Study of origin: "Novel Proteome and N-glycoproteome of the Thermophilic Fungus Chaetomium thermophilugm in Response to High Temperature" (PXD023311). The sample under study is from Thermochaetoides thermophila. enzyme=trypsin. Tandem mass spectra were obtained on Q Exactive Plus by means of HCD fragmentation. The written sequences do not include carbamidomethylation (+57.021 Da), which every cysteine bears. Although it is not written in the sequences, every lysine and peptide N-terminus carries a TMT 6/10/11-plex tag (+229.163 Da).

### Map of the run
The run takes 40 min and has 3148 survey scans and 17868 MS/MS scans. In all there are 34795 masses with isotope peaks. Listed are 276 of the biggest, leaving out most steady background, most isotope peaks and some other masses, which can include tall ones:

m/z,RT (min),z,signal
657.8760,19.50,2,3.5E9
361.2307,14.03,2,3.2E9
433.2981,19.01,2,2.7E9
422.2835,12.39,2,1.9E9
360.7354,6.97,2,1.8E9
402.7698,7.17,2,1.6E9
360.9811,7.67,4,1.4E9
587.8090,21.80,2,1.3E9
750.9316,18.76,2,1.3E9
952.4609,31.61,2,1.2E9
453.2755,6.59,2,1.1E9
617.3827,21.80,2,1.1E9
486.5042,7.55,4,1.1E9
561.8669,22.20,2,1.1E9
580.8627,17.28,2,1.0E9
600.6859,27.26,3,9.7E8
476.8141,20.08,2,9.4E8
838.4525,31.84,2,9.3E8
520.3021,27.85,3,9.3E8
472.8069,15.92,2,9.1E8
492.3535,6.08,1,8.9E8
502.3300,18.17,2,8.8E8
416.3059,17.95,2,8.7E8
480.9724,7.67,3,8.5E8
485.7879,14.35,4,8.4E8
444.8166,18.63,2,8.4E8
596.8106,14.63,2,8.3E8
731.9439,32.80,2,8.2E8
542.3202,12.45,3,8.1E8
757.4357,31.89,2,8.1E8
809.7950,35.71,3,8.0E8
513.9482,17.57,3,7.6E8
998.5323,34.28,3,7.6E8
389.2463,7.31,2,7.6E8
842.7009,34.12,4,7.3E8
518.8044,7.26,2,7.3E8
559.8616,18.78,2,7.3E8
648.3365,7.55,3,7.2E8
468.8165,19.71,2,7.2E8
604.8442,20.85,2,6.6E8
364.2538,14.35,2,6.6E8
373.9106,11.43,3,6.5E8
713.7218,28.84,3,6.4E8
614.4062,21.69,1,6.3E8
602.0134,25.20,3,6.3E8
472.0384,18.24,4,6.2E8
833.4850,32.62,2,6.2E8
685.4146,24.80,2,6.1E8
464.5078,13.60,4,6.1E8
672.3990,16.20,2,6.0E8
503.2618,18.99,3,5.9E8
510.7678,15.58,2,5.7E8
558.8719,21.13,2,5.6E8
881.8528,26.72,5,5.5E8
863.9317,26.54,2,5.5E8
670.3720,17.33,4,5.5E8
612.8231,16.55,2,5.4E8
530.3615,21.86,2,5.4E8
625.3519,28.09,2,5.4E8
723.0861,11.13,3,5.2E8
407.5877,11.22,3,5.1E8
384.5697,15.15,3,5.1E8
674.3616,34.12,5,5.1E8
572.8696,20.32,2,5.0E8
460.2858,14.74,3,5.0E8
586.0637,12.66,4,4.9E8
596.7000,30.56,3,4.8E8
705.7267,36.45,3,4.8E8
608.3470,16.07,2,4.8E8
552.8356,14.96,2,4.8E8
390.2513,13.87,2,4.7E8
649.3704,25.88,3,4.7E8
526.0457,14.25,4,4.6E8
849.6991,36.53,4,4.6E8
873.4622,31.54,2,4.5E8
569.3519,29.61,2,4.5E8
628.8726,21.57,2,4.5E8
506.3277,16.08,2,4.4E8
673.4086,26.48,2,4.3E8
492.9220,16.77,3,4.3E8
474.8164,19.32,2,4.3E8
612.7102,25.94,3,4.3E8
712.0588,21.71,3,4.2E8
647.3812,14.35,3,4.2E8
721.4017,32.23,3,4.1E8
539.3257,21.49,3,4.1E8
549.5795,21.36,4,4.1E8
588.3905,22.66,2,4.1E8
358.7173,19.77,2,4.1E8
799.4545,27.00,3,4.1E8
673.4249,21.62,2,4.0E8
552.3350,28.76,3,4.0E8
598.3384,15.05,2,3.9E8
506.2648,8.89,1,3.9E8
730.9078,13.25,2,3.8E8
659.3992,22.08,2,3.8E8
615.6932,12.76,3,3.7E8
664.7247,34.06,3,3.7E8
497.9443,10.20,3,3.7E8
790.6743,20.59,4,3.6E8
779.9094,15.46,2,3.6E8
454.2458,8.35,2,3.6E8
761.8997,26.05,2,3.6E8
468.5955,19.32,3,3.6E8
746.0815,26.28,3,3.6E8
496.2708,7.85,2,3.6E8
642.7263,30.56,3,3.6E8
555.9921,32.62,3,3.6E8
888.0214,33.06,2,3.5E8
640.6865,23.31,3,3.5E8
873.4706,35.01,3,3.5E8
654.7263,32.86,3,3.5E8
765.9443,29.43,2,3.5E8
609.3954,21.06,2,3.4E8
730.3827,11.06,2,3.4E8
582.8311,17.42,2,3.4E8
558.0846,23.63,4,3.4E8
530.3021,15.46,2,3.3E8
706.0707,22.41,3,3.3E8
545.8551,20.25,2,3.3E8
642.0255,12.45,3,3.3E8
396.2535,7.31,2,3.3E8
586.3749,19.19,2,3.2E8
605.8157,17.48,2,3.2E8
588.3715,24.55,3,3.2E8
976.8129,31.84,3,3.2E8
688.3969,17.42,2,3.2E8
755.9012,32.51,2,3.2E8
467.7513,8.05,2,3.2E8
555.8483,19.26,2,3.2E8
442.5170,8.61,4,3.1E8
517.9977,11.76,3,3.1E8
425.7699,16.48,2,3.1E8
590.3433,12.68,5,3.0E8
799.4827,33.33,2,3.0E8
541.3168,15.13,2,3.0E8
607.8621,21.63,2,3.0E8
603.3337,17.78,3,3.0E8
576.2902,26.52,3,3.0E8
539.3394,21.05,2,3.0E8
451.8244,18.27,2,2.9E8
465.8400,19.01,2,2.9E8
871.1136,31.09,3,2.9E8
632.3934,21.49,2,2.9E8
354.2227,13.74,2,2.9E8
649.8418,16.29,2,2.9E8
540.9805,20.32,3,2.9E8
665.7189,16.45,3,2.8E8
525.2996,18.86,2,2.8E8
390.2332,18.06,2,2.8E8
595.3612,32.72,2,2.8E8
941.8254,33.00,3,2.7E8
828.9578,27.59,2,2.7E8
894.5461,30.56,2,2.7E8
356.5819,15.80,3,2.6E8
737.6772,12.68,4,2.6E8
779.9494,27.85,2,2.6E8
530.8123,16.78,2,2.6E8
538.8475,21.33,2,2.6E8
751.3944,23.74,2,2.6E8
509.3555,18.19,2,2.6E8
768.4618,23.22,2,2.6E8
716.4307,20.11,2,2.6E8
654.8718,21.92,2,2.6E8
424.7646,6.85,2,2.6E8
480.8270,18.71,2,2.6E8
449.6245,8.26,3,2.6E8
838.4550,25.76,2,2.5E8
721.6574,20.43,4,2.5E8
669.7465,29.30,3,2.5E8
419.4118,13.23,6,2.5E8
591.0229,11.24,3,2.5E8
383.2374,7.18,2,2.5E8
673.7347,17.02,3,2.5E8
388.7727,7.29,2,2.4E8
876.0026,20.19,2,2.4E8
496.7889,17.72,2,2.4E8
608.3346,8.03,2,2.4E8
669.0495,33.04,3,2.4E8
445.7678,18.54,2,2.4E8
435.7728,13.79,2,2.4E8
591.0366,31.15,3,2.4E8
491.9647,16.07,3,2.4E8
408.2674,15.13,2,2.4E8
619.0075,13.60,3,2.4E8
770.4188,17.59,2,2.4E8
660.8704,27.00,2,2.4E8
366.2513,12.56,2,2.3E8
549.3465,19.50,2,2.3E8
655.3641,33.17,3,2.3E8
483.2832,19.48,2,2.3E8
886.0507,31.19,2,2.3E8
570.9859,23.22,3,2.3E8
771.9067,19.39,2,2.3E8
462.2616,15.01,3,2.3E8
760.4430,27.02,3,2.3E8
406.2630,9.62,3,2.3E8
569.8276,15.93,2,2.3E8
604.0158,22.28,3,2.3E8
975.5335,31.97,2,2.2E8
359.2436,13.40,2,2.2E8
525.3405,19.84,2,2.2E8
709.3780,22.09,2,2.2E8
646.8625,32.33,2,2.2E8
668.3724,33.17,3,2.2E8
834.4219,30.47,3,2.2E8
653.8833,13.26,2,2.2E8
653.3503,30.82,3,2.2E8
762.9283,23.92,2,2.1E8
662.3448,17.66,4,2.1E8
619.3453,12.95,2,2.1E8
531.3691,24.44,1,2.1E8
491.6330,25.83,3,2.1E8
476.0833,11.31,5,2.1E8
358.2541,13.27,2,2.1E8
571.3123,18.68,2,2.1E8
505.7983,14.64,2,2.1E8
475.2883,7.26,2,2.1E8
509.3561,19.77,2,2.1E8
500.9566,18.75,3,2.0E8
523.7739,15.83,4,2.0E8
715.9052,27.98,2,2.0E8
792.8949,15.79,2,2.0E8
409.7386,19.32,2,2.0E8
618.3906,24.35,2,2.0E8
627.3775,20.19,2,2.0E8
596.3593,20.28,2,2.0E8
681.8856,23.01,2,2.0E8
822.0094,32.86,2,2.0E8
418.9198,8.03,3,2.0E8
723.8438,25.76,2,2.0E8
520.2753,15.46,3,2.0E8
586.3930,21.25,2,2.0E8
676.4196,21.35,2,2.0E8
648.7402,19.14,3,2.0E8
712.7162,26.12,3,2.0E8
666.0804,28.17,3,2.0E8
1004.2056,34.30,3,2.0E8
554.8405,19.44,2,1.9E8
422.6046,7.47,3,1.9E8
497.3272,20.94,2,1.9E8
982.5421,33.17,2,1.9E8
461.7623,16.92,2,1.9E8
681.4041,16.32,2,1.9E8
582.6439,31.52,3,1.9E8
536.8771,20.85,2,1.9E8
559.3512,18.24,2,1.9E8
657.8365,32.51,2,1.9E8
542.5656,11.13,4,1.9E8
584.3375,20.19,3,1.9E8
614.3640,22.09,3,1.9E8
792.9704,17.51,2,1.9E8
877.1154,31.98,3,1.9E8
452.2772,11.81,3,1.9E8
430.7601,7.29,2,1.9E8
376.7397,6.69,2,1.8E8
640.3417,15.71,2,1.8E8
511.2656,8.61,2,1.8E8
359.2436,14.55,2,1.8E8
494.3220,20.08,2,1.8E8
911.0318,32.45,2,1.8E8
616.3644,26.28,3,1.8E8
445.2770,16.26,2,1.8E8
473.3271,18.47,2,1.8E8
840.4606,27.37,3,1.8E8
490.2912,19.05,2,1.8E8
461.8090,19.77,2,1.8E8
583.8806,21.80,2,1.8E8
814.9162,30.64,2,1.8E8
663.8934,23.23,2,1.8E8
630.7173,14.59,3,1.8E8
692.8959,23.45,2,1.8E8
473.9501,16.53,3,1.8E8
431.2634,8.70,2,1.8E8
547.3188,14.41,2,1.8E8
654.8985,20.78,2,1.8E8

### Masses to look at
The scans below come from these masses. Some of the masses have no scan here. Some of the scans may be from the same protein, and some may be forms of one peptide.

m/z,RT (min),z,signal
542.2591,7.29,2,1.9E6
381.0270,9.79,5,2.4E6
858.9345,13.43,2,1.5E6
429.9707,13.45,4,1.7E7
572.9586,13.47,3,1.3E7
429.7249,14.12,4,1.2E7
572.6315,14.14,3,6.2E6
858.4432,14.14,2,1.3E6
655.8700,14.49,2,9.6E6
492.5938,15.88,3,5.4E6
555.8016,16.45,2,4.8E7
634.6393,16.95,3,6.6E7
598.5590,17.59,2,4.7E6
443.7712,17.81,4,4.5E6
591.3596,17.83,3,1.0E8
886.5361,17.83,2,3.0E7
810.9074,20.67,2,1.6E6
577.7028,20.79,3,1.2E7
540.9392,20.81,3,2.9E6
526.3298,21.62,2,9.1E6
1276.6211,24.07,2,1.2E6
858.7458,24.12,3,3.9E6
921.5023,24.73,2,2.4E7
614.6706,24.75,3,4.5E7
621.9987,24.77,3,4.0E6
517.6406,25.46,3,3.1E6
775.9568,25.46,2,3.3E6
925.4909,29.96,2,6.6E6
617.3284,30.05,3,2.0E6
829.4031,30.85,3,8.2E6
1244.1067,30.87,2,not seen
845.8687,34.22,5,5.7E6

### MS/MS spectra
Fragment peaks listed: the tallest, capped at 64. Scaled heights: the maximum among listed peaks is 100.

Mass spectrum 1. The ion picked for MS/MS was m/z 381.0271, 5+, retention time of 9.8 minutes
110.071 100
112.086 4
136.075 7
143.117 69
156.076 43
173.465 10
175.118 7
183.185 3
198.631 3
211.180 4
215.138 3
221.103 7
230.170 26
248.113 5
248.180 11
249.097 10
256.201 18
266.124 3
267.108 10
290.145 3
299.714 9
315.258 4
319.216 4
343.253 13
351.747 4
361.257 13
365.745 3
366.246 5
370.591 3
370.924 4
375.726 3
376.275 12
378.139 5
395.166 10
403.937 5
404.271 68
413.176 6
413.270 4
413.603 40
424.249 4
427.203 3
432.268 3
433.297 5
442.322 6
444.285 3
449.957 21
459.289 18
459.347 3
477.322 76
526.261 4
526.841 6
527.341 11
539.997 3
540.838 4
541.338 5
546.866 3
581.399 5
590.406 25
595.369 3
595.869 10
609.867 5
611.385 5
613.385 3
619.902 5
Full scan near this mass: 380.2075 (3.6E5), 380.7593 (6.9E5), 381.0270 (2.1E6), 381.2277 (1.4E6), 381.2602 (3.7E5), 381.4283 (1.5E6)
Proposed peptide: no peptide assigned

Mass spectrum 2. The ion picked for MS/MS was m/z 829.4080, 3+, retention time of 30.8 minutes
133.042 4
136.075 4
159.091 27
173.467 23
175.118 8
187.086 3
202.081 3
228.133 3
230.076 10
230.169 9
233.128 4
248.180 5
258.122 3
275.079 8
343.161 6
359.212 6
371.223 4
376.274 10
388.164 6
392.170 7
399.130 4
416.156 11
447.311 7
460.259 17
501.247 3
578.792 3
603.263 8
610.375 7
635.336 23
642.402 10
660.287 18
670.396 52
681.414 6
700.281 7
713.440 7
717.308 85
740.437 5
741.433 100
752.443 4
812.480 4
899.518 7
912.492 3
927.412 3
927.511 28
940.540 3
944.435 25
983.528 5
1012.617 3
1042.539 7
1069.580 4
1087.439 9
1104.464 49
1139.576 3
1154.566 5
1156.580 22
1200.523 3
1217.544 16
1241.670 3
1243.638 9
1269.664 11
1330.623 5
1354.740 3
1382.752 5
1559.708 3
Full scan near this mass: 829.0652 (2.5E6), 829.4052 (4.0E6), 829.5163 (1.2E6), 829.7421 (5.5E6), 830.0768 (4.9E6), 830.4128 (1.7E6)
Proposed peptide: ETPIAWN[Deamidated]NLLCNIGGPNGCR
Conf.: 95%
Alternative assignments: ETPIAWNN[Deamidated]LLCNIGGPNGCR, probability 5%
The site of the modification is ambiguous.
Ion assignments (first sequence): 133.04 is imm(C(cam)) | 159.09 is imm(W) | 175.12 is y1 | 202.08 is int N[Deamidated]N-CO | 228.13 is int NL | 230.08 is int N[Deamidated]N | 230.17 is whole tag | 258.12 is int AW | 275.08 is int CN | 343.16 is int N[Deamidated]NL | 359.21 is b1 | 388.16 is int LCN | 392.17 is y3 | 416.16 is int WN[Deamidated]N | 460.26 is b2 | 501.25 is int NLLC | 603.26 is y5 | 642.40 is a4 | 660.29 is y6 | 670.40 is b4 | 700.28 is y7-NH3 | 713.44 is a5 | 717.31 is y7 | 741.43 is b5 | 899.52 is a6 | 927.41 is y9-NH3 | 927.51 is b6 | 944.44 is y9 | 1042.54 is b7 | 1087.44 is y10-NH3 | 1104.46 is y10 | 1156.58 is b8 | 1200.52 is y11-NH3 | 1217.54 is y11 | 1241.67 is a9 | 1269.66 is b9 | 1330.62 is y12 | 1382.75 is b10 | 1559.71 is y14

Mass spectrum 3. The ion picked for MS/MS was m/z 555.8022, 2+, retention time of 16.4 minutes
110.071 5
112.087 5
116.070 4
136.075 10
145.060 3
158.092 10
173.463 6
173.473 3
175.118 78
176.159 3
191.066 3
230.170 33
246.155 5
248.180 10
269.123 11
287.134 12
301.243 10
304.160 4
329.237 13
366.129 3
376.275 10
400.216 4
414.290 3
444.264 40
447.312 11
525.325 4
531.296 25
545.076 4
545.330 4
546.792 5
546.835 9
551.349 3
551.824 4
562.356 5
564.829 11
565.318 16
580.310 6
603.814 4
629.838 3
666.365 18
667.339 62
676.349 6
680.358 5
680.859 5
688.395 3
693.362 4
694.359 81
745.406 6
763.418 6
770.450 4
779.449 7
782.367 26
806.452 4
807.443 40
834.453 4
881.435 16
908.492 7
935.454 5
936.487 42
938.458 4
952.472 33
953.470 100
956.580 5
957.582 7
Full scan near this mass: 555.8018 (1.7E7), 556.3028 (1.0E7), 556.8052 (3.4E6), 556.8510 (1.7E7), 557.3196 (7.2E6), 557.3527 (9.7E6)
Proposed peptide: VDSYIER
Conf.: 99%
Ion assignments: 112.09 is imm(R-NH3) | 136.08 is imm(Y) | 158.09 is y1-NH3 | 175.12 is y1 | 230.17 is whole tag | 287.13 is y2-NH3 | 301.24 is a1 | 304.16 is y2 | 329.24 is b1 | 366.13 is int DSY | 400.22 is y3-NH3 | 444.26 is b2 | 531.30 is b3 | 546.79 is p-H2O(2+) | 580.31 is y4 | 666.37 is a4 | 667.34 is y5 | 676.35 is b4-H2O | 694.36 is b4 | 779.45 is a5 | 782.37 is y6 | 807.44 is b5 | 908.49 is a6 | 936.49 is b6

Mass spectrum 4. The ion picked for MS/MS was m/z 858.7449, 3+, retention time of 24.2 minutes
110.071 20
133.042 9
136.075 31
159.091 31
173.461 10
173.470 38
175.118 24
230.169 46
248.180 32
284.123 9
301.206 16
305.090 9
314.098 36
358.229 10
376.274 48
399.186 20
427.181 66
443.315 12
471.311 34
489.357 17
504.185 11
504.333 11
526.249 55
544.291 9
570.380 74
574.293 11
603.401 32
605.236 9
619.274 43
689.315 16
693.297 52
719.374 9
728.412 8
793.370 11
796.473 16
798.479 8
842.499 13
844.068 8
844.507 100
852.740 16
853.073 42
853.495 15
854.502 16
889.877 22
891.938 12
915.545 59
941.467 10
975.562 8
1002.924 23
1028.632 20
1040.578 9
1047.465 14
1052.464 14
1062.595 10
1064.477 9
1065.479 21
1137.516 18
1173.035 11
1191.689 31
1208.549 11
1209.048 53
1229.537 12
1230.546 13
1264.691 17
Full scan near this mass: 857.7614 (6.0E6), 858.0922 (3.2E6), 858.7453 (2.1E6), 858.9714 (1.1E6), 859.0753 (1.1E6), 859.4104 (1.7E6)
Proposed peptide: no confident match

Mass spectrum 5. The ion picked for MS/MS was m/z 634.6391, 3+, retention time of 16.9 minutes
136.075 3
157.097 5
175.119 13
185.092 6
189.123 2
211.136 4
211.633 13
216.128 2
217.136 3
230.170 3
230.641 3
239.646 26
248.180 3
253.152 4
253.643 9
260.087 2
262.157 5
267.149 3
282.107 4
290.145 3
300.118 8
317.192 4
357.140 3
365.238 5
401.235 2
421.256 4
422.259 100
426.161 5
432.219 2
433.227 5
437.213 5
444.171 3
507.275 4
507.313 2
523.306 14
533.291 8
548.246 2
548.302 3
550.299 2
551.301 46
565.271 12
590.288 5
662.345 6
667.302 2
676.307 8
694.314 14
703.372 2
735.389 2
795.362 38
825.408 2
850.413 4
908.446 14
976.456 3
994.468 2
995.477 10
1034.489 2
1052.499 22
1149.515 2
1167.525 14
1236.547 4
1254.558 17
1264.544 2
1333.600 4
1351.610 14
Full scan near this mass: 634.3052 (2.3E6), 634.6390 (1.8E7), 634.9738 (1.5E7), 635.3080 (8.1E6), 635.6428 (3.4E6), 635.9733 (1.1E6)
Proposed peptide: none found

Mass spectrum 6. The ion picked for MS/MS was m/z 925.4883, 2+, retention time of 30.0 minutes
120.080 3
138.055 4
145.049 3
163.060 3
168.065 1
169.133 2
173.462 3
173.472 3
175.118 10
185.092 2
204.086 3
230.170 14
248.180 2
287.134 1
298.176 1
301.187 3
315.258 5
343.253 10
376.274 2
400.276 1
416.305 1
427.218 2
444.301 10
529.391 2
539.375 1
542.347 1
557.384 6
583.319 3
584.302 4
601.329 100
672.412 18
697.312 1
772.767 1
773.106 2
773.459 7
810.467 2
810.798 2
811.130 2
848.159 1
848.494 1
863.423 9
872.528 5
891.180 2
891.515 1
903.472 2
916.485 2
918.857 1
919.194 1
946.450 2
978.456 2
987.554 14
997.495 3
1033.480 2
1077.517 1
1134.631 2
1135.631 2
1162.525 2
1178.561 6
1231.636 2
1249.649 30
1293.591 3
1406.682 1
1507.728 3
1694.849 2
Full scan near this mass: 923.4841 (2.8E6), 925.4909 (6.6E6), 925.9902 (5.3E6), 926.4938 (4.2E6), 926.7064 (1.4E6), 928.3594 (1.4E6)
Proposed peptide: LTIDTVDFDPSLER
Conf.: 99%
Ion assignments: 120.08 is imm(F) | 175.12 is y1 | 185.09 is int PS | 230.17 is whole tag | 287.13 is y2-NH3 | 298.18 is int PSL | 315.26 is a1 | 343.25 is b1 | 416.31 is a2 | 427.22 is int PSLE | 444.30 is b2 | 529.39 is a3 | 539.38 is b3-H2O | 557.38 is b3 | 583.32 is y5-H2O | 584.30 is y5-NH3 | 601.33 is y5 | 672.41 is b4 | 773.46 is b5 | 863.42 is y7 | 872.53 is b6 | 916.49 is p-H2O(2+) | 978.46 is y8 | 987.55 is b7 | 1077.52 is y9 | 1134.63 is b8 | 1135.63 is b8 isotope | 1178.56 is y10 | 1231.64 is b9-H2O | 1249.65 is b9 | 1293.59 is y11 | 1406.68 is y12 | 1507.73 is y13

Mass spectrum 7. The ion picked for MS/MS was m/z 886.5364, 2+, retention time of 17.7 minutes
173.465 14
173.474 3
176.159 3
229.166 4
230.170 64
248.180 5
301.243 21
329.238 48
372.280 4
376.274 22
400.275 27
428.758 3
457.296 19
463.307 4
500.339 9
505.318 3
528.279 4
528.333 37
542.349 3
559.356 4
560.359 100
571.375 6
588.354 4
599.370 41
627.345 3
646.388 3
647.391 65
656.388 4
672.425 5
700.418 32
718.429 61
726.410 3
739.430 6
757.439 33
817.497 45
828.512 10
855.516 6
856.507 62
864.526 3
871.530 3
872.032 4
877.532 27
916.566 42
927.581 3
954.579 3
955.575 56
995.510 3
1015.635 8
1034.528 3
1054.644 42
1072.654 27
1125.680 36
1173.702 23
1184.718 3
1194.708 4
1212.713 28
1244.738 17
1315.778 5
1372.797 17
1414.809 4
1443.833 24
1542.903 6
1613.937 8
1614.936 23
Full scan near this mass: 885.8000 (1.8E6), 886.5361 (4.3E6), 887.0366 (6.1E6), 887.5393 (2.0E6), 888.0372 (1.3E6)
Proposed peptide: VAGAATGVVVASPSK
Conf.: 99%
Ion assignments: 230.17 is whole tag | 301.24 is a1 | 329.24 is b1 | 372.28 is a2 | 376.27 is y1 | 400.28 is b2 | 457.30 is b3 | 463.31 is y2 | 500.34 is a4 | 528.33 is b4 | 542.35 is y3-H2O | 560.36 is y3 | 571.38 is a5 | 599.37 is b5 | 647.39 is y4 | 672.43 is a6 | 700.42 is b6 | 718.43 is y5 | 739.43 is b7-H2O | 757.44 is b7 | 817.50 is y6 | 828.51 is a8 | 856.51 is b8 | 877.53 is p-H2O(2+) | 916.57 is y7 | 927.58 is a9 | 955.58 is b9 | 1015.64 is y8 | 1054.64 is b10 | 1072.65 is y9 | 1125.68 is b11 | 1173.70 is y10 | 1184.72 is a12 | 1194.71 is b12-H2O | 1212.71 is b12 | 1244.74 is y11 | 1315.78 is y12 | 1372.80 is y13 | 1443.83 is y14

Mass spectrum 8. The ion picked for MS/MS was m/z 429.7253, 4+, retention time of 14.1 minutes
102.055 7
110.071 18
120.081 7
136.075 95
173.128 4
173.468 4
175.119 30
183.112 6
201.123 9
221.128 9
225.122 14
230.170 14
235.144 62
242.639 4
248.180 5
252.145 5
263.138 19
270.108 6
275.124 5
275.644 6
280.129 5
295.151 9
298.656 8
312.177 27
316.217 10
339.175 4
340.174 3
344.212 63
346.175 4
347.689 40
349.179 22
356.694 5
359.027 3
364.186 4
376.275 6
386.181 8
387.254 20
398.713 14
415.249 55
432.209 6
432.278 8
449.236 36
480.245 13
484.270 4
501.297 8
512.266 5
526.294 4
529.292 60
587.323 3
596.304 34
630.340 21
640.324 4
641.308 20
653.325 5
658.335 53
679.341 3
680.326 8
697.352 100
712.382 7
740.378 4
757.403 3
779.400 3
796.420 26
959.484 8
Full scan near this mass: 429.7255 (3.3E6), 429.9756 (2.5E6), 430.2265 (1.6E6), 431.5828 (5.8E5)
Proposed peptide: NANEVYVTFHHR
Conf.: 99%
Ion assignments: 102.06 is imm(E) | 110.07 is imm(H) | 120.08 is imm(F) | 136.08 is imm(Y) | 173.13 is int VT-CO | 175.12 is y1 | 183.11 is int VT-H2O | 201.12 is int VT | 225.12 is y3(2+) | 230.17 is whole tag | 235.14 is int VY-CO | 263.14 is int VY | 275.12 is int HH | 295.15 is y2-NH3 | 298.66 is y4(2+) | 312.18 is y2 | 316.22 is a1 | 340.17 is y5-H2O(2+) | 344.21 is b1 | 346.18 is int YVT-H2O | 349.18 is y5(2+) | 364.19 is int YVT | 386.18 is int TFH | 387.25 is a2 | 398.71 is y6(2+) | 415.25 is b2 | 432.21 is y3-NH3 | 449.24 is y3 | 480.25 is y7(2+) | 501.30 is a3 | 512.27 is b3-NH3 | 529.29 is b3 | 596.30 is y4 | 630.34 is a4 | 640.32 is b4-H2O | 641.31 is b4-NH3 | 658.34 is b4 | 679.34 is y5-H2O | 680.33 is y5-NH3 | 697.35 is y5 | 740.38 is b5-NH3 | 757.40 is b5 | 779.40 is y6-NH3 | 796.42 is y6 | 959.48 is y7

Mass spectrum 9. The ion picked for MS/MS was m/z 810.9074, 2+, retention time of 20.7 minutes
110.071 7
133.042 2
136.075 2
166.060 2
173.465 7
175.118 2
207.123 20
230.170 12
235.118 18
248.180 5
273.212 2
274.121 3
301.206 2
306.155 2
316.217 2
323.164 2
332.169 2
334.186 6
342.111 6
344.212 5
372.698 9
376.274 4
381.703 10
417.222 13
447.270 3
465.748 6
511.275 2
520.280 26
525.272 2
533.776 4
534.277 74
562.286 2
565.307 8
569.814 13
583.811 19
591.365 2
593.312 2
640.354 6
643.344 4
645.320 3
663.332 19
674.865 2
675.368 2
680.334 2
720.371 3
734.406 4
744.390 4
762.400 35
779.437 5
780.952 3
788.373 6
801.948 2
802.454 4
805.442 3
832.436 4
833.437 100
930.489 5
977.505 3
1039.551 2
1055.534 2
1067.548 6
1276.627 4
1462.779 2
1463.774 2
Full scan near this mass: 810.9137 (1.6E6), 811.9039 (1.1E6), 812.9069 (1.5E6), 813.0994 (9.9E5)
Proposed peptide: ACTTVAPHVLCY
Conf.: 99%
Ion assignments: 110.07 is imm(H) | 133.04 is imm(C(cam)) | 136.08 is imm(Y) | 207.12 is int PH-CO | 230.17 is whole tag | 235.12 is int PH | 273.21 is a1 | 274.12 is int LC | 301.21 is b1 | 306.16 is int APH | 334.19 is int PHV | 342.11 is y2 | 447.27 is int PHVL | 525.27 is b8-H2O(2+) | 534.28 is b8(2+) | 562.29 is b3 | 583.81 is b9(2+) | 640.35 is b10(2+) | 645.32 is b4-H2O | 663.33 is b4 | 720.37 is b11(2+) | 734.41 is a5 | 744.39 is b5-H2O | 762.40 is b5 | 788.37 is y6 | 805.44 is a6 | 833.44 is b6 | 930.49 is b7 | 1039.55 is a8 | 1067.55 is b8

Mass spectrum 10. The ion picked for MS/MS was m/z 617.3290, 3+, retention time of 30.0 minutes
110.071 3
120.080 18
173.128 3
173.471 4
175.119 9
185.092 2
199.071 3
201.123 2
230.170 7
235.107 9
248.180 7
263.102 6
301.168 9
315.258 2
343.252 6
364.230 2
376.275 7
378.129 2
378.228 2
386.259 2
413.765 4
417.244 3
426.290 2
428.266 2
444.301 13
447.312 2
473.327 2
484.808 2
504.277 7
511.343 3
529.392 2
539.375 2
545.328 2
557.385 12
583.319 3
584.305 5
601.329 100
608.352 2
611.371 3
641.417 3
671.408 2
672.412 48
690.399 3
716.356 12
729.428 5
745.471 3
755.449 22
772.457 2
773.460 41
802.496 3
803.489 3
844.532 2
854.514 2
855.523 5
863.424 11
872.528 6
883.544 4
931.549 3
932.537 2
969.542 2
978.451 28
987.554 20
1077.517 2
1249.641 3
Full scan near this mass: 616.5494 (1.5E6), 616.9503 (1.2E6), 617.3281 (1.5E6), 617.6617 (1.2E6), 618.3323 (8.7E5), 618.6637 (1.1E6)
Same neutral mass as scan 6, in a different charge state and at about the same time. Recurring here: that scan's b6, b7, b9, y1, y5, y7, y8 and y9.
Proposed peptide: LTIDTVDFDPSLER
Conf.: 99%
Ion assignments: 120.08 is imm(F) | 173.13 is int TV-CO | 175.12 is y1 | 185.09 is int PS | 201.12 is int TV | 230.17 is whole tag | 235.11 is int DF-CO | 263.10 is int DF | 301.17 is y5(2+) | 315.26 is a1 | 343.25 is b1 | 378.13 is int DFD | 417.24 is y3 | 426.29 is b2-H2O | 444.30 is b2 | 504.28 is y4 | 529.39 is a3 | 539.38 is b3-H2O | 557.39 is b3 | 583.32 is y5-H2O | 584.31 is y5-NH3 | 601.33 is y5 | 672.41 is b4 | 716.36 is y6 | 755.45 is b5-H2O | 773.46 is b5 | 844.53 is a6 | 854.51 is b6-H2O | 863.42 is y7 | 872.53 is b6 | 969.54 is b7-H2O | 978.45 is y8 | 987.55 is b7 | 1077.52 is y9 | 1249.64 is b9

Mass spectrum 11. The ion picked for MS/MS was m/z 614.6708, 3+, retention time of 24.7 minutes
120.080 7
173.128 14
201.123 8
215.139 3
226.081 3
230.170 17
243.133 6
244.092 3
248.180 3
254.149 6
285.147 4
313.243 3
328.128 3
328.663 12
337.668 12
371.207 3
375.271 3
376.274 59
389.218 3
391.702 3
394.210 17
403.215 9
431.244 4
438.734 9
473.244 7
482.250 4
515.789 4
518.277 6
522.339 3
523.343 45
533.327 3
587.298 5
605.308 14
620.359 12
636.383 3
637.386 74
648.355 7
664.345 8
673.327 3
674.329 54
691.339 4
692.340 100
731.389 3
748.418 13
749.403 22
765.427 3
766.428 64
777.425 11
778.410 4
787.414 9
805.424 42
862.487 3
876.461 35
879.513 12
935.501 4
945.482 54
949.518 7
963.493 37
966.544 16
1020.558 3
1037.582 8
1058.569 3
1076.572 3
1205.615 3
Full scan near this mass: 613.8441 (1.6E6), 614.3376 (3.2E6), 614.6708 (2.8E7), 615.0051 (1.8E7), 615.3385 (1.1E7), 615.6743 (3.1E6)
Proposed peptide: SNSSSIASLENFK
Conf.: 99%
Ion assignments: 120.08 is imm(F) | 173.13 is int SI-CO | 201.12 is int SI | 215.14 is int LE-CO | 226.08 is int EN-H2O | 230.17 is whole tag | 243.13 is int LE | 244.09 is int EN | 376.27 is y1 | 431.24 is b2 | 518.28 is b3 | 523.34 is y2 | 587.30 is b4-H2O | 605.31 is b4 | 620.36 is y3-NH3 | 637.39 is y3 | 664.35 is a5 | 674.33 is b5-H2O | 692.34 is b5 | 748.42 is y4-H2O | 749.40 is y4-NH3 | 766.43 is y4 | 777.43 is a6 | 787.41 is b6-H2O | 805.42 is b6 | 862.49 is y5-NH3 | 876.46 is b7 | 879.51 is y5 | 935.50 is a8 | 945.48 is b8-H2O | 949.52 is y6-NH3 | 963.49 is b8 | 966.54 is y6 | 1020.56 is y7-NH3 | 1037.58 is y7 | 1058.57 is b9-H2O | 1076.57 is b9 | 1205.62 is b10

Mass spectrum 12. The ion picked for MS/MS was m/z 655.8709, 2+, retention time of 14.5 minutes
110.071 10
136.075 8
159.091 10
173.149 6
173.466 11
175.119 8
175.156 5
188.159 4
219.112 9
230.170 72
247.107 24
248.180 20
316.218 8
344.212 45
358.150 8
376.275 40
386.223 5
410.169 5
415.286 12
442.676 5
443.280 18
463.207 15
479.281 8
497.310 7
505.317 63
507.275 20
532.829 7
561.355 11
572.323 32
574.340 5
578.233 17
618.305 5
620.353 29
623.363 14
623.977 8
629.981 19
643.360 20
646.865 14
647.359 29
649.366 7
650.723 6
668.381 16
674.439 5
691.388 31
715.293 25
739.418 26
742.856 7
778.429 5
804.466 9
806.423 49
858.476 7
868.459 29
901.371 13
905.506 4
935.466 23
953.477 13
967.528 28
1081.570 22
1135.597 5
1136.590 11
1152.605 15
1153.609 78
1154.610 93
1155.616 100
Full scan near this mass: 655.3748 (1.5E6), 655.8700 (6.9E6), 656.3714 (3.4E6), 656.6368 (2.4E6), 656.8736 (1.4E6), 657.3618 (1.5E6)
Proposed peptide: NVEAYEK
Conf.: 99%
Ion assignments: 136.08 is imm(Y) | 230.17 is whole tag | 316.22 is a1 | 344.21 is b1 | 376.28 is y1 | 415.29 is a2 | 443.28 is b2 | 505.32 is y2 | 572.32 is b3 | 643.36 is b4 | 646.87 is p-H2O(2+) | 647.36 is p-NH3(2+) | 668.38 is y3 | 739.42 is y4 | 778.43 is a5 | 806.42 is b5 | 868.46 is y5 | 935.47 is b6 | 967.53 is y6

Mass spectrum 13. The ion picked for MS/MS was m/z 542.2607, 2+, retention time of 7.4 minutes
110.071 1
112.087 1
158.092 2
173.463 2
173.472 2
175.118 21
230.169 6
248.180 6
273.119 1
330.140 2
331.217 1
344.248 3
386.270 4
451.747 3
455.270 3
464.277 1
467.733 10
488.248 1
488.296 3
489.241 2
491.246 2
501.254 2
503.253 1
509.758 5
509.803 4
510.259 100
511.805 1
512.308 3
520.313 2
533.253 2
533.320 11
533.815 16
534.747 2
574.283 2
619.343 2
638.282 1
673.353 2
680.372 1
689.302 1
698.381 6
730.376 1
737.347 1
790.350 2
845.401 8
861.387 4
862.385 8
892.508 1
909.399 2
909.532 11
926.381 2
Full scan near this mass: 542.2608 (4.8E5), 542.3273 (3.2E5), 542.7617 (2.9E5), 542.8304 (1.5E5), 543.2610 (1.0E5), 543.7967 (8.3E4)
Proposed peptide: TCM[Oxidation]VGDR
Conf.: 90%
Ion assignments: 112.09 is imm(R-NH3) | 158.09 is y1-NH3 | 175.12 is y1 | 230.17 is whole tag | 273.12 is y2-NH3 | 330.14 is y3-NH3 | 331.22 is b1 | 491.25 is b2 | 510.26 is p-CH4SO(2+) | 533.25 is p-H2O(2+) | 574.28 is b3-CH4SO | 638.28 is b3 | 673.35 is b4-CH4SO | 689.30 is y6-CH4SO | 730.38 is b5-CH4SO | 737.35 is b4 | 845.40 is b6-CH4SO | 909.40 is b6

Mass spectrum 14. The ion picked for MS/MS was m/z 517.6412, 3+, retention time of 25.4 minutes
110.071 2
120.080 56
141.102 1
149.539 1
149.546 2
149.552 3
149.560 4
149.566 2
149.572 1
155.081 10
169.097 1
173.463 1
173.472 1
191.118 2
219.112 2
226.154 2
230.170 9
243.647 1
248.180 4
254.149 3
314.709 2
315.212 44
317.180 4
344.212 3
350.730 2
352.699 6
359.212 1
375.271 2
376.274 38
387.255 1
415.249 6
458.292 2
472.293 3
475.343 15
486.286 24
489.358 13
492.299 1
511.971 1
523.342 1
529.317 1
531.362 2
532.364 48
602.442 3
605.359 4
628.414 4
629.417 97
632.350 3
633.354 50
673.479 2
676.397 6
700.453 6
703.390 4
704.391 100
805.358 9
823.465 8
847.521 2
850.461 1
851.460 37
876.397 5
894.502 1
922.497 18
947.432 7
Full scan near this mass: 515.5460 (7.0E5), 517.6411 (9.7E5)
Proposed peptide: NAAFAFAPGVK
Conf.: 99%
Ion assignments: 120.08 is imm(F) | 141.10 is int AP-CO | 155.08 is int PG | 169.10 is int AP | 191.12 is int AF-CO | 219.11 is int AF | 230.17 is whole tag | 254.15 is int PGV | 315.21 is y4(2+) | 344.21 is b1 | 350.73 is y5(2+) | 376.27 is y1 | 387.26 is a2 | 415.25 is b2 | 458.29 is a3 | 475.34 is y2 | 486.29 is b3 | 532.36 is y3 | 605.36 is a4 | 629.42 is y4 | 633.35 is b4 | 676.40 is a5 | 700.45 is y5 | 704.39 is b5 | 823.47 is a6 | 847.52 is y6 | 851.46 is b6 | 894.50 is a7 | 922.50 is b7

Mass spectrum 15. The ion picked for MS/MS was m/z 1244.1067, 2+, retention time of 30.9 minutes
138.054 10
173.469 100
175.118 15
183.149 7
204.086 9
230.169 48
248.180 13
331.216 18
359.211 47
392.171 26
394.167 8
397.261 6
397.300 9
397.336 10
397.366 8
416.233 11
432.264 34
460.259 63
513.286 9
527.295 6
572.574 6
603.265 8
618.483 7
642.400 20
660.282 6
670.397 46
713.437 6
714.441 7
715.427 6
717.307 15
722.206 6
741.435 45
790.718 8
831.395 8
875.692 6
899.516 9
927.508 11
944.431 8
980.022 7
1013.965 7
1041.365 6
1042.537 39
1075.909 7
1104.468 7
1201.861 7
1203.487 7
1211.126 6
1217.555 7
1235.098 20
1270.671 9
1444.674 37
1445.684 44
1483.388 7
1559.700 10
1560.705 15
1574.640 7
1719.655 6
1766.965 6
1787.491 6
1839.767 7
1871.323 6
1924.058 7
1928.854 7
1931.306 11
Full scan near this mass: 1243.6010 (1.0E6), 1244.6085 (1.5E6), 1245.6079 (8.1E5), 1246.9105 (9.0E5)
Proposed peptide: ETPIAWN[Deamidated]NLLCNIGGPNGCR via the M+1 peak
Conf.: 90%
Ion assignments: 175.12 is y1 | 230.17 is whole tag | 331.22 is a1 | 359.21 is b1 | 392.17 is y3 | 432.26 is a2 | 460.26 is b2 | 603.27 is y5 | 642.40 is a4 | 660.28 is y6 | 670.40 is b4 | 713.44 is a5 | 714.44 is a5 isotope | 717.31 is y7 | 741.44 is b5 | 899.52 is a6 | 927.51 is b6 | 944.43 is y9 | 1013.97 is y18(2+) | 1042.54 is b7 | 1104.47 is y10 | 1217.56 is y11 | 1235.10 is p-NH3(2+) | 1444.67 is y13 | 1445.68 is y13 isotope | 1559.70 is y14 | 1560.71 is y14 isotope

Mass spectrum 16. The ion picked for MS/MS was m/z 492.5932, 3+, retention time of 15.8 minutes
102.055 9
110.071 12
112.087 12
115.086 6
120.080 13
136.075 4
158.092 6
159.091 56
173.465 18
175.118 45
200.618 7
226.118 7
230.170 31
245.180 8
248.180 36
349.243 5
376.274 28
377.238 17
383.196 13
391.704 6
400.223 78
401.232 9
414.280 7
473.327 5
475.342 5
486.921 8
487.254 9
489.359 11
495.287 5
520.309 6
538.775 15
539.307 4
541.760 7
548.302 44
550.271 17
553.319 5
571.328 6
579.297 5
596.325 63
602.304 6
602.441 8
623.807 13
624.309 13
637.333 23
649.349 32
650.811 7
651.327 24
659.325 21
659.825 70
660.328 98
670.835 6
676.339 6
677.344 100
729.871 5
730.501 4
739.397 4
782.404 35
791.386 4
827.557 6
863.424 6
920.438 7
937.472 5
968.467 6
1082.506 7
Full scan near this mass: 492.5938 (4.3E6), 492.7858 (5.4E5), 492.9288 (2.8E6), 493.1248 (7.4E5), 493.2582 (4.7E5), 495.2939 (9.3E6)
Proposed peptide: FNGEWGRPQR
Conf.: 99%
Ion assignments: 102.06 is imm(E) | 112.09 is imm(R-NH3) | 120.08 is imm(F) | 158.09 is y1-NH3 | 159.09 is imm(W) | 175.12 is y1 | 200.62 is y3(2+) | 226.12 is int PQ | 230.17 is whole tag | 349.24 is a1 | 377.24 is b1 | 391.70 is y6-NH3(2+) | 486.92 is p-NH3(3+) | 487.25 is p-NH3(3+) isotope | 520.31 is a3 | 538.78 is b7(2+) | 539.31 is y4-NH3 | 541.76 is y9-NH3(2+) | 548.30 is b3 | 550.27 is y9(2+) | 596.33 is y5-NH3 | 649.35 is a4 | 651.33 is b9(2+) | 677.34 is b4 | 782.40 is y6-NH3 | 863.42 is b5 | 920.44 is b6 | 968.47 is y8-NH3 | 1082.51 is y9-NH3

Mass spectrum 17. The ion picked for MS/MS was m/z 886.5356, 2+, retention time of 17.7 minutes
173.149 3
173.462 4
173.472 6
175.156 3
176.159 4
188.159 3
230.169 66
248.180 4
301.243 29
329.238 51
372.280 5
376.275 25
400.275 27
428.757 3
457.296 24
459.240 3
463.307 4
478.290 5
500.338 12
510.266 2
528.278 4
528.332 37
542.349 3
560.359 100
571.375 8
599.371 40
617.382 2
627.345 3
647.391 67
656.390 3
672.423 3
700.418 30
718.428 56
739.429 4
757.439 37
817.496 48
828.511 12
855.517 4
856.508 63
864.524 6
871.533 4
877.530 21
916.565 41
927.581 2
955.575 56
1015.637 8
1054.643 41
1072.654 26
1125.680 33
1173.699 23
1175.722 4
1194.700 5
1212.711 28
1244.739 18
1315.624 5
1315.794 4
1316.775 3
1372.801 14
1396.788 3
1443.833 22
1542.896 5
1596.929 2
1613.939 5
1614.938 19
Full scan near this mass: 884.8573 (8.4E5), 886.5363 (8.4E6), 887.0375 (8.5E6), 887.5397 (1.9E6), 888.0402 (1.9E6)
Same precursor as scan 7 and at about the same time. The peaks in common include scan 7's y6, y7, y8, y9, y10, y11, y13 and y14.
Proposed peptide: VAGAATGVVVASPSK
Conf.: 99%
Ion assignments: 230.17 is whole tag | 301.24 is a1 | 329.24 is b1 | 372.28 is a2 | 376.28 is y1 | 400.28 is b2 | 457.30 is b3 | 463.31 is y2 | 500.34 is a4 | 528.33 is b4 | 542.35 is y3-H2O | 560.36 is y3 | 571.38 is a5 | 599.37 is b5 | 647.39 is y4 | 672.42 is a6 | 700.42 is b6 | 718.43 is y5 | 739.43 is b7-H2O | 757.44 is b7 | 817.50 is y6 | 828.51 is a8 | 856.51 is b8 | 877.53 is p-H2O(2+) | 916.57 is y7 | 927.58 is a9 | 955.58 is b9 | 1015.64 is y8 | 1054.64 is b10 | 1072.65 is y9 | 1125.68 is b11 | 1173.70 is y10 | 1194.70 is b12-H2O | 1212.71 is b12 | 1244.74 is y11 | 1372.80 is y13 | 1396.79 is b14 | 1443.83 is y14

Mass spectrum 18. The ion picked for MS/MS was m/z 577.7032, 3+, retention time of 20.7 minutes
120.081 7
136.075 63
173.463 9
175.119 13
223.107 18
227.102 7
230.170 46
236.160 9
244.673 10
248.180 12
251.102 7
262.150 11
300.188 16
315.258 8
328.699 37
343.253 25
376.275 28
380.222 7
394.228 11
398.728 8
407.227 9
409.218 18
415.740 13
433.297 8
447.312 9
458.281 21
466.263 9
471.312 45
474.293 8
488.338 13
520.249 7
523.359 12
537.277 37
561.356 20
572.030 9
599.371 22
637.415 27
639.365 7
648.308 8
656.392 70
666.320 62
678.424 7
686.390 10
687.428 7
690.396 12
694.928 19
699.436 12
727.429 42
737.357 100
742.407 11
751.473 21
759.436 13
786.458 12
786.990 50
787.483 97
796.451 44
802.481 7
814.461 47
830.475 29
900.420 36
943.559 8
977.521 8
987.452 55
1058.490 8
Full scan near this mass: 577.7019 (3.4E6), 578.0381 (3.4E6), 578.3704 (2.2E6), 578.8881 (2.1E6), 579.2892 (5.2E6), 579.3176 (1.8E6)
Proposed peptide: LDVEAQLKK
Conf.: 90%
Ion assignments: 230.17 is whole tag | 315.26 is a1 | 343.25 is b1 | 376.28 is y1 | 458.28 is b2 | 523.36 is y5(2+) | 572.03 is p-NH3(3+) | 637.42 is y7(2+) | 678.42 is b8(2+) | 686.39 is b4 | 694.93 is y8(2+)

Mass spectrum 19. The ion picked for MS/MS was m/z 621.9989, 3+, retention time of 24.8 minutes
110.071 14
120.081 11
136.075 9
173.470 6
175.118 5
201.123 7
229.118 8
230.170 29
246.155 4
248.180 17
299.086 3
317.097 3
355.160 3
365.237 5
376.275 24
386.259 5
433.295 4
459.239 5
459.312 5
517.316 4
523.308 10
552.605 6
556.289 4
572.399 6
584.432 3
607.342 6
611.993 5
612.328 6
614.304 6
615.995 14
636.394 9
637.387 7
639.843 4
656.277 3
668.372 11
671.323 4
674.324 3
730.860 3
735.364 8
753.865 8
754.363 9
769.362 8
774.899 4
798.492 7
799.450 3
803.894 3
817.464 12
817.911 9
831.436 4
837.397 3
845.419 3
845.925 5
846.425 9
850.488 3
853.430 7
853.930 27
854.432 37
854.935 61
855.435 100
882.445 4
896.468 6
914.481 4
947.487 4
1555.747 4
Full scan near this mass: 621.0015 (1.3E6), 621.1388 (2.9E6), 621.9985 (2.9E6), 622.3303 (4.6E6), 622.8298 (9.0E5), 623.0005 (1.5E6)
Proposed peptide: unassigned

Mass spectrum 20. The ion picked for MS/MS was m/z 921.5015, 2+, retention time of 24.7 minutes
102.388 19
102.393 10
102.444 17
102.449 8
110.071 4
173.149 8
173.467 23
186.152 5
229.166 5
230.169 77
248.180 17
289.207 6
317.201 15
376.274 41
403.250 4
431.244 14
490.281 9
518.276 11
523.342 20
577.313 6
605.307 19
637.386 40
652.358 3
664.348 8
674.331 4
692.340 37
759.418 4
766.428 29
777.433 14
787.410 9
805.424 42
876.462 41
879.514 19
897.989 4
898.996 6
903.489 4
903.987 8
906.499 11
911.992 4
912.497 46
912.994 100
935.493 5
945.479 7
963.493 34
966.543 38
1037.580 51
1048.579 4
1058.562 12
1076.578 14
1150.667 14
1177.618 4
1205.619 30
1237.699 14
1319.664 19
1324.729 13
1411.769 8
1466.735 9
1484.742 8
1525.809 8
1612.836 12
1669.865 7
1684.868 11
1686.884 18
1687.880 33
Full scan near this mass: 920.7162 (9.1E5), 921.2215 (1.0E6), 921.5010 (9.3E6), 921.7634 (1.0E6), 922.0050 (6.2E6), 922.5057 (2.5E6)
Same neutral mass as scan 11, in a different charge state and at about the same time. Shared peaks include scan 11's b10, y1, y2, y3, y4, y5, y6 and y7.
Proposed peptide: SNSSSIASLENFK
Conf.: 99%
Ion assignments: 230.17 is whole tag | 289.21 is a1 | 317.20 is b1 | 376.27 is y1 | 403.25 is a2 | 431.24 is b2 | 490.28 is a3 | 518.28 is b3 | 523.34 is y2 | 577.31 is a4 | 605.31 is b4 | 637.39 is y3 | 664.35 is a5 | 674.33 is b5-H2O | 692.34 is b5 | 766.43 is y4 | 777.43 is a6 | 787.41 is b6-H2O | 805.42 is b6 | 876.46 is b7 | 879.51 is y5 | 912.50 is p-H2O(2+) | 912.99 is p-NH3(2+) | 935.49 is a8 | 945.48 is b8-H2O | 963.49 is b8 | 966.54 is y6 | 1037.58 is y7 | 1048.58 is a9 | 1058.56 is b9-H2O | 1076.58 is b9 | 1150.67 is y8 | 1177.62 is a10 | 1205.62 is b10 | 1237.70 is y9 | 1319.66 is b11 | 1324.73 is y10 | 1411.77 is y11 | 1466.74 is b12 | 1525.81 is y12

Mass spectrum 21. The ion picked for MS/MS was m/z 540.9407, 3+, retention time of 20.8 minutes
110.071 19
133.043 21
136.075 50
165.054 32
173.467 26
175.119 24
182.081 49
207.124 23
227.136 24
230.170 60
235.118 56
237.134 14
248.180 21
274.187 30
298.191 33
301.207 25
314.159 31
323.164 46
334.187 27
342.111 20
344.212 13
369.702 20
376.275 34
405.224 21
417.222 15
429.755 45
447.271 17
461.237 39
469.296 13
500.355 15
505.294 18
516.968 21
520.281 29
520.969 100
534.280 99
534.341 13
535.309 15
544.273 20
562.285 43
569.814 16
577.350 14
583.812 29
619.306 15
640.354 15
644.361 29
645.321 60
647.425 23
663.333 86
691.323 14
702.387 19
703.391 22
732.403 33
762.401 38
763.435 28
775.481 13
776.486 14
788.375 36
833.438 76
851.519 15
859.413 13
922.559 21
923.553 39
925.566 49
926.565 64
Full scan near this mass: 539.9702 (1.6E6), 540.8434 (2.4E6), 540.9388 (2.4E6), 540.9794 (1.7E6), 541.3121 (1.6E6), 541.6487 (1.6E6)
The same neutral mass as scan 9, at another charge and at about the same time. The peaks in common include scan 9's b4, b5, b6, b8(2+), b9(2+), b10(2+), y2 and y6.
Proposed peptide: ACTTVAPHVLCY
Conf.: 99%
Ion assignments: 110.07 is imm(H) | 133.04 is imm(C(cam)) | 136.08 is imm(Y) | 182.08 is y1 | 230.17 is whole tag | 301.21 is b1 | 334.19 is int PHV | 342.11 is y2 | 405.22 is int VAPH | 447.27 is int PHVL | 461.24 is b2 | 534.28 is b8(2+) | 544.27 is b3-H2O | 562.29 is b3 | 583.81 is b9(2+) | 640.35 is b10(2+) | 645.32 is b4-H2O | 663.33 is b4 | 691.32 is y5 | 762.40 is b5 | 788.38 is y6 | 833.44 is b6 | 859.41 is y7

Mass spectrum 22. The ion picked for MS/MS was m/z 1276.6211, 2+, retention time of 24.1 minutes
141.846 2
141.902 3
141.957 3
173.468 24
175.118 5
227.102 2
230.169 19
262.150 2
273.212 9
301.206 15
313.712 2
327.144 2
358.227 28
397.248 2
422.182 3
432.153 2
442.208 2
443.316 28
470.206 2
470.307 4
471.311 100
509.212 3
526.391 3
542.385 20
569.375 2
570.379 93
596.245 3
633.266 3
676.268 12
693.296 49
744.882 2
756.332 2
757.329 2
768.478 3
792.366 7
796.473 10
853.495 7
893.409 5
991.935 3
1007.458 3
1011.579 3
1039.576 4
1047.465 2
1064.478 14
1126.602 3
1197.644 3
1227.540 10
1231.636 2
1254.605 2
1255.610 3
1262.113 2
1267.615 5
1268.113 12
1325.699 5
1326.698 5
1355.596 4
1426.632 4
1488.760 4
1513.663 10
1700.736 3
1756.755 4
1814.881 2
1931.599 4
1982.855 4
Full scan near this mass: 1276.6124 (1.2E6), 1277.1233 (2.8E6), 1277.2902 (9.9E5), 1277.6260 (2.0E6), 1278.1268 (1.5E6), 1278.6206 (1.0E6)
Proposed peptide: AGIVPEGWSAQYGNTVPSSCSR
Conf.: 99%
Ion assignments: 175.12 is y1 | 227.10 is int PE | 230.17 is whole tag | 262.15 is y2 | 273.21 is a1 | 301.21 is b1 | 358.23 is b2 | 422.18 is y3 | 432.15 is int PSSC | 443.32 is a3 | 471.31 is b3 | 509.21 is y4 | 542.39 is a4 | 570.38 is b4 | 596.25 is y5 | 676.27 is y6-NH3 | 693.30 is y6 | 757.33 is y14(2+) | 768.48 is a6 | 792.37 is y7 | 796.47 is b6 | 853.50 is b7 | 893.41 is y8 | 991.94 is y18(2+) | 1007.46 is y9 | 1011.58 is a8 | 1039.58 is b8 | 1064.48 is y10 | 1126.60 is b9 | 1197.64 is b10 | 1227.54 is y11 | 1267.62 is p-H2O(2+) | 1268.11 is p-NH3(2+) | 1325.70 is b11 | 1326.70 is b11 isotope | 1355.60 is y12 | 1426.63 is y13 | 1488.76 is b12 | 1513.66 is y14 | 1756.76 is y16 | 1982.86 is y18

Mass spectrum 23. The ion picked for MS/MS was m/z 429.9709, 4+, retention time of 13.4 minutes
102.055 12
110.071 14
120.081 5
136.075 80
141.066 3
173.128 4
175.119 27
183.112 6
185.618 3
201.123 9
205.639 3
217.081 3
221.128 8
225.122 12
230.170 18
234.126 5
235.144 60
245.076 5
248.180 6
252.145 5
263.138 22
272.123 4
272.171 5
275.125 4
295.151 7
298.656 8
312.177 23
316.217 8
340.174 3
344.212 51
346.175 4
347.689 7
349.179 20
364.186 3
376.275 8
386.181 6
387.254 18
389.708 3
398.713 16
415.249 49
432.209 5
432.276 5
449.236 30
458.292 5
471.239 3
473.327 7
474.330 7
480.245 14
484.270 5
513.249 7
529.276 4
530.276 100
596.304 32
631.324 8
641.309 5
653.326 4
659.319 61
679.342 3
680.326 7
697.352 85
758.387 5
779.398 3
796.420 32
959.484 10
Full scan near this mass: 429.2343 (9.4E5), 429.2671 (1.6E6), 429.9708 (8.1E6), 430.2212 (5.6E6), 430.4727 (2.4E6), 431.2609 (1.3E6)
Relative to scan 8, this peptide measures about 0.98 Da heavier. Shared peaks include scan 8's y4, y4(2+), y5, y5(2+), y6, y6(2+), y7 and y7(2+). Moved by the same mass: that scan's b3 to 530.28, b4 to 659.32, b5 to 758.39.
Proposed peptide: NAN[Deamidated]EVYVTFHHR
Conf.: 99%
Ion assignments: 102.06 is imm(E) | 110.07 is imm(H) | 120.08 is imm(F) | 136.08 is imm(Y) | 173.13 is int VT-CO | 175.12 is y1 | 183.11 is int VT-H2O | 201.12 is int VT | 217.08 is int N[Deamidated]E-CO | 225.12 is y3(2+) | 230.17 is whole tag | 235.14 is int VY-CO | 245.08 is int N[Deamidated]E | 263.14 is int VY | 275.13 is int HH | 295.15 is y2-NH3 | 298.66 is y4(2+) | 312.18 is y2 | 316.22 is a1 | 340.17 is y5-H2O(2+) | 344.21 is b1 | 346.18 is int YVT-H2O | 349.18 is y5(2+) | 364.19 is int YVT | 386.18 is int TFH | 387.25 is a2 | 389.71 is y6-H2O(2+) | 398.71 is y6(2+) | 415.25 is b2 | 432.21 is y3-NH3 | 449.24 is y3 | 471.24 is y7-H2O(2+) | 480.25 is y7(2+) | 513.25 is b3-NH3 | 530.28 is b3 | 596.30 is y4 | 631.32 is a4 | 641.31 is b4-H2O | 659.32 is b4 | 679.34 is y5-H2O | 680.33 is y5-NH3 | 697.35 is y5 | 758.39 is b5 | 779.40 is y6-NH3 | 796.42 is y6 | 959.48 is y7

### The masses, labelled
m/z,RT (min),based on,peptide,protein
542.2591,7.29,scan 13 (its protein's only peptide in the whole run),TCM[Oxidation]VGDR,4-nitrophenylphosphatase (G0S5Y7) (rests on one peptide)
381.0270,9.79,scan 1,unassigned,-
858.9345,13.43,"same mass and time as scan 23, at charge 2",NAN[Deamidated]EVYVTFHHR,Glucoamylase (G0RZA2)
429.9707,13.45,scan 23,NAN[Deamidated]EVYVTFHHR,Glucoamylase (G0RZA2)
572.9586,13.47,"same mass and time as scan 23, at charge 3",NAN[Deamidated]EVYVTFHHR,Glucoamylase (G0RZA2)
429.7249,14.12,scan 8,NANEVYVTFHHR,Glucoamylase (G0RZA2)
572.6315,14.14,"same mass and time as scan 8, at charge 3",NANEVYVTFHHR,Glucoamylase (G0RZA2)
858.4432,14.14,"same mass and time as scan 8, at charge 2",NANEVYVTFHHR,Glucoamylase (G0RZA2)
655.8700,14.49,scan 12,NVEAYEK,Structural maintenance of chromosomes protein (G0SGH3)
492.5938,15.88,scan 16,FNGEWGRPQR,Glucoamylase (G0RZA2)
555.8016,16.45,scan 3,VDSYIER,Glucoamylase (G0RZA2)
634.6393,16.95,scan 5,unassigned,-
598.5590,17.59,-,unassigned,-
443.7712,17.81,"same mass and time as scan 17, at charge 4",VAGAATGVVVASPSK,Glucoamylase (G0RZA2)
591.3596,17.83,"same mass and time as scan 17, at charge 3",VAGAATGVVVASPSK,Glucoamylase (G0RZA2)
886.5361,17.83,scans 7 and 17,VAGAATGVVVASPSK,Glucoamylase (G0RZA2)
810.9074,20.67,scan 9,ACTTVAPHVLCY,Glucoamylase (G0RZA2)
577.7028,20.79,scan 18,LDVEAQLKK,Acetyltransferase-like protein (G0SB91)
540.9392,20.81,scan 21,ACTTVAPHVLCY,Glucoamylase (G0RZA2)
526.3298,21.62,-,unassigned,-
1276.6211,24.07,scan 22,AGIVPEGWSAQYGNTVPSSCSR,Glucoamylase (G0RZA2)
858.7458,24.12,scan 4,unassigned,-
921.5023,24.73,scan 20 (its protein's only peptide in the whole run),SNSSSIASLENFK,Hyaluronan/mRNA-binding protein domain-containing protein (G0SEB7) (rests on one peptide)
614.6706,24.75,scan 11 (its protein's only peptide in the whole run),SNSSSIASLENFK,Hyaluronan/mRNA-binding protein domain-containing protein (G0SEB7) (rests on one peptide)
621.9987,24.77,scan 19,unassigned,-
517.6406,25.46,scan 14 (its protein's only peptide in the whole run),NAAFAFAPGVK,Putative very-long-chain protein (G0SA02) (rests on one peptide)
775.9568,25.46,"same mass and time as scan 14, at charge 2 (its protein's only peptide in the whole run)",NAAFAFAPGVK,Putative very-long-chain protein (G0SA02) (rests on one peptide)
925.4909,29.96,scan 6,LTIDTVDFDPSLER,Structural maintenance of chromosomes protein (G0SGH3)
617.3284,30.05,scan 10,LTIDTVDFDPSLER,Structural maintenance of chromosomes protein (G0SGH3)
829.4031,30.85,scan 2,ETPIAWN[Deamidated]NLLCNIGGPNGCR (site uncertain),Glucoamylase (G0RZA2)
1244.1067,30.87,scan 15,ETPIAWN[Deamidated]NLLCNIGGPNGCR via the M+1 peak,Glucoamylase (G0RZA2)
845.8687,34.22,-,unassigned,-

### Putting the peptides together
- Scans 2, 3, 7, 8, 9, 15, 16, 17, 21, 22 and 23: 7 peptides of Glucoamylase (CTHT_0002240, G0RZA2, Chaetomium thermophilum). These scans cover residues 68-109, 183-192, 279-290, 501-522 and 561-572 of its 667 residues.
- Scans 6, 10 and 12: 2 peptides of Structural maintenance of chromosomes protein (CTHT_0066330, G0SGH3, Chaetomium thermophilum). These scans cover residues 295-301 and 630-643 of its 1264 residues.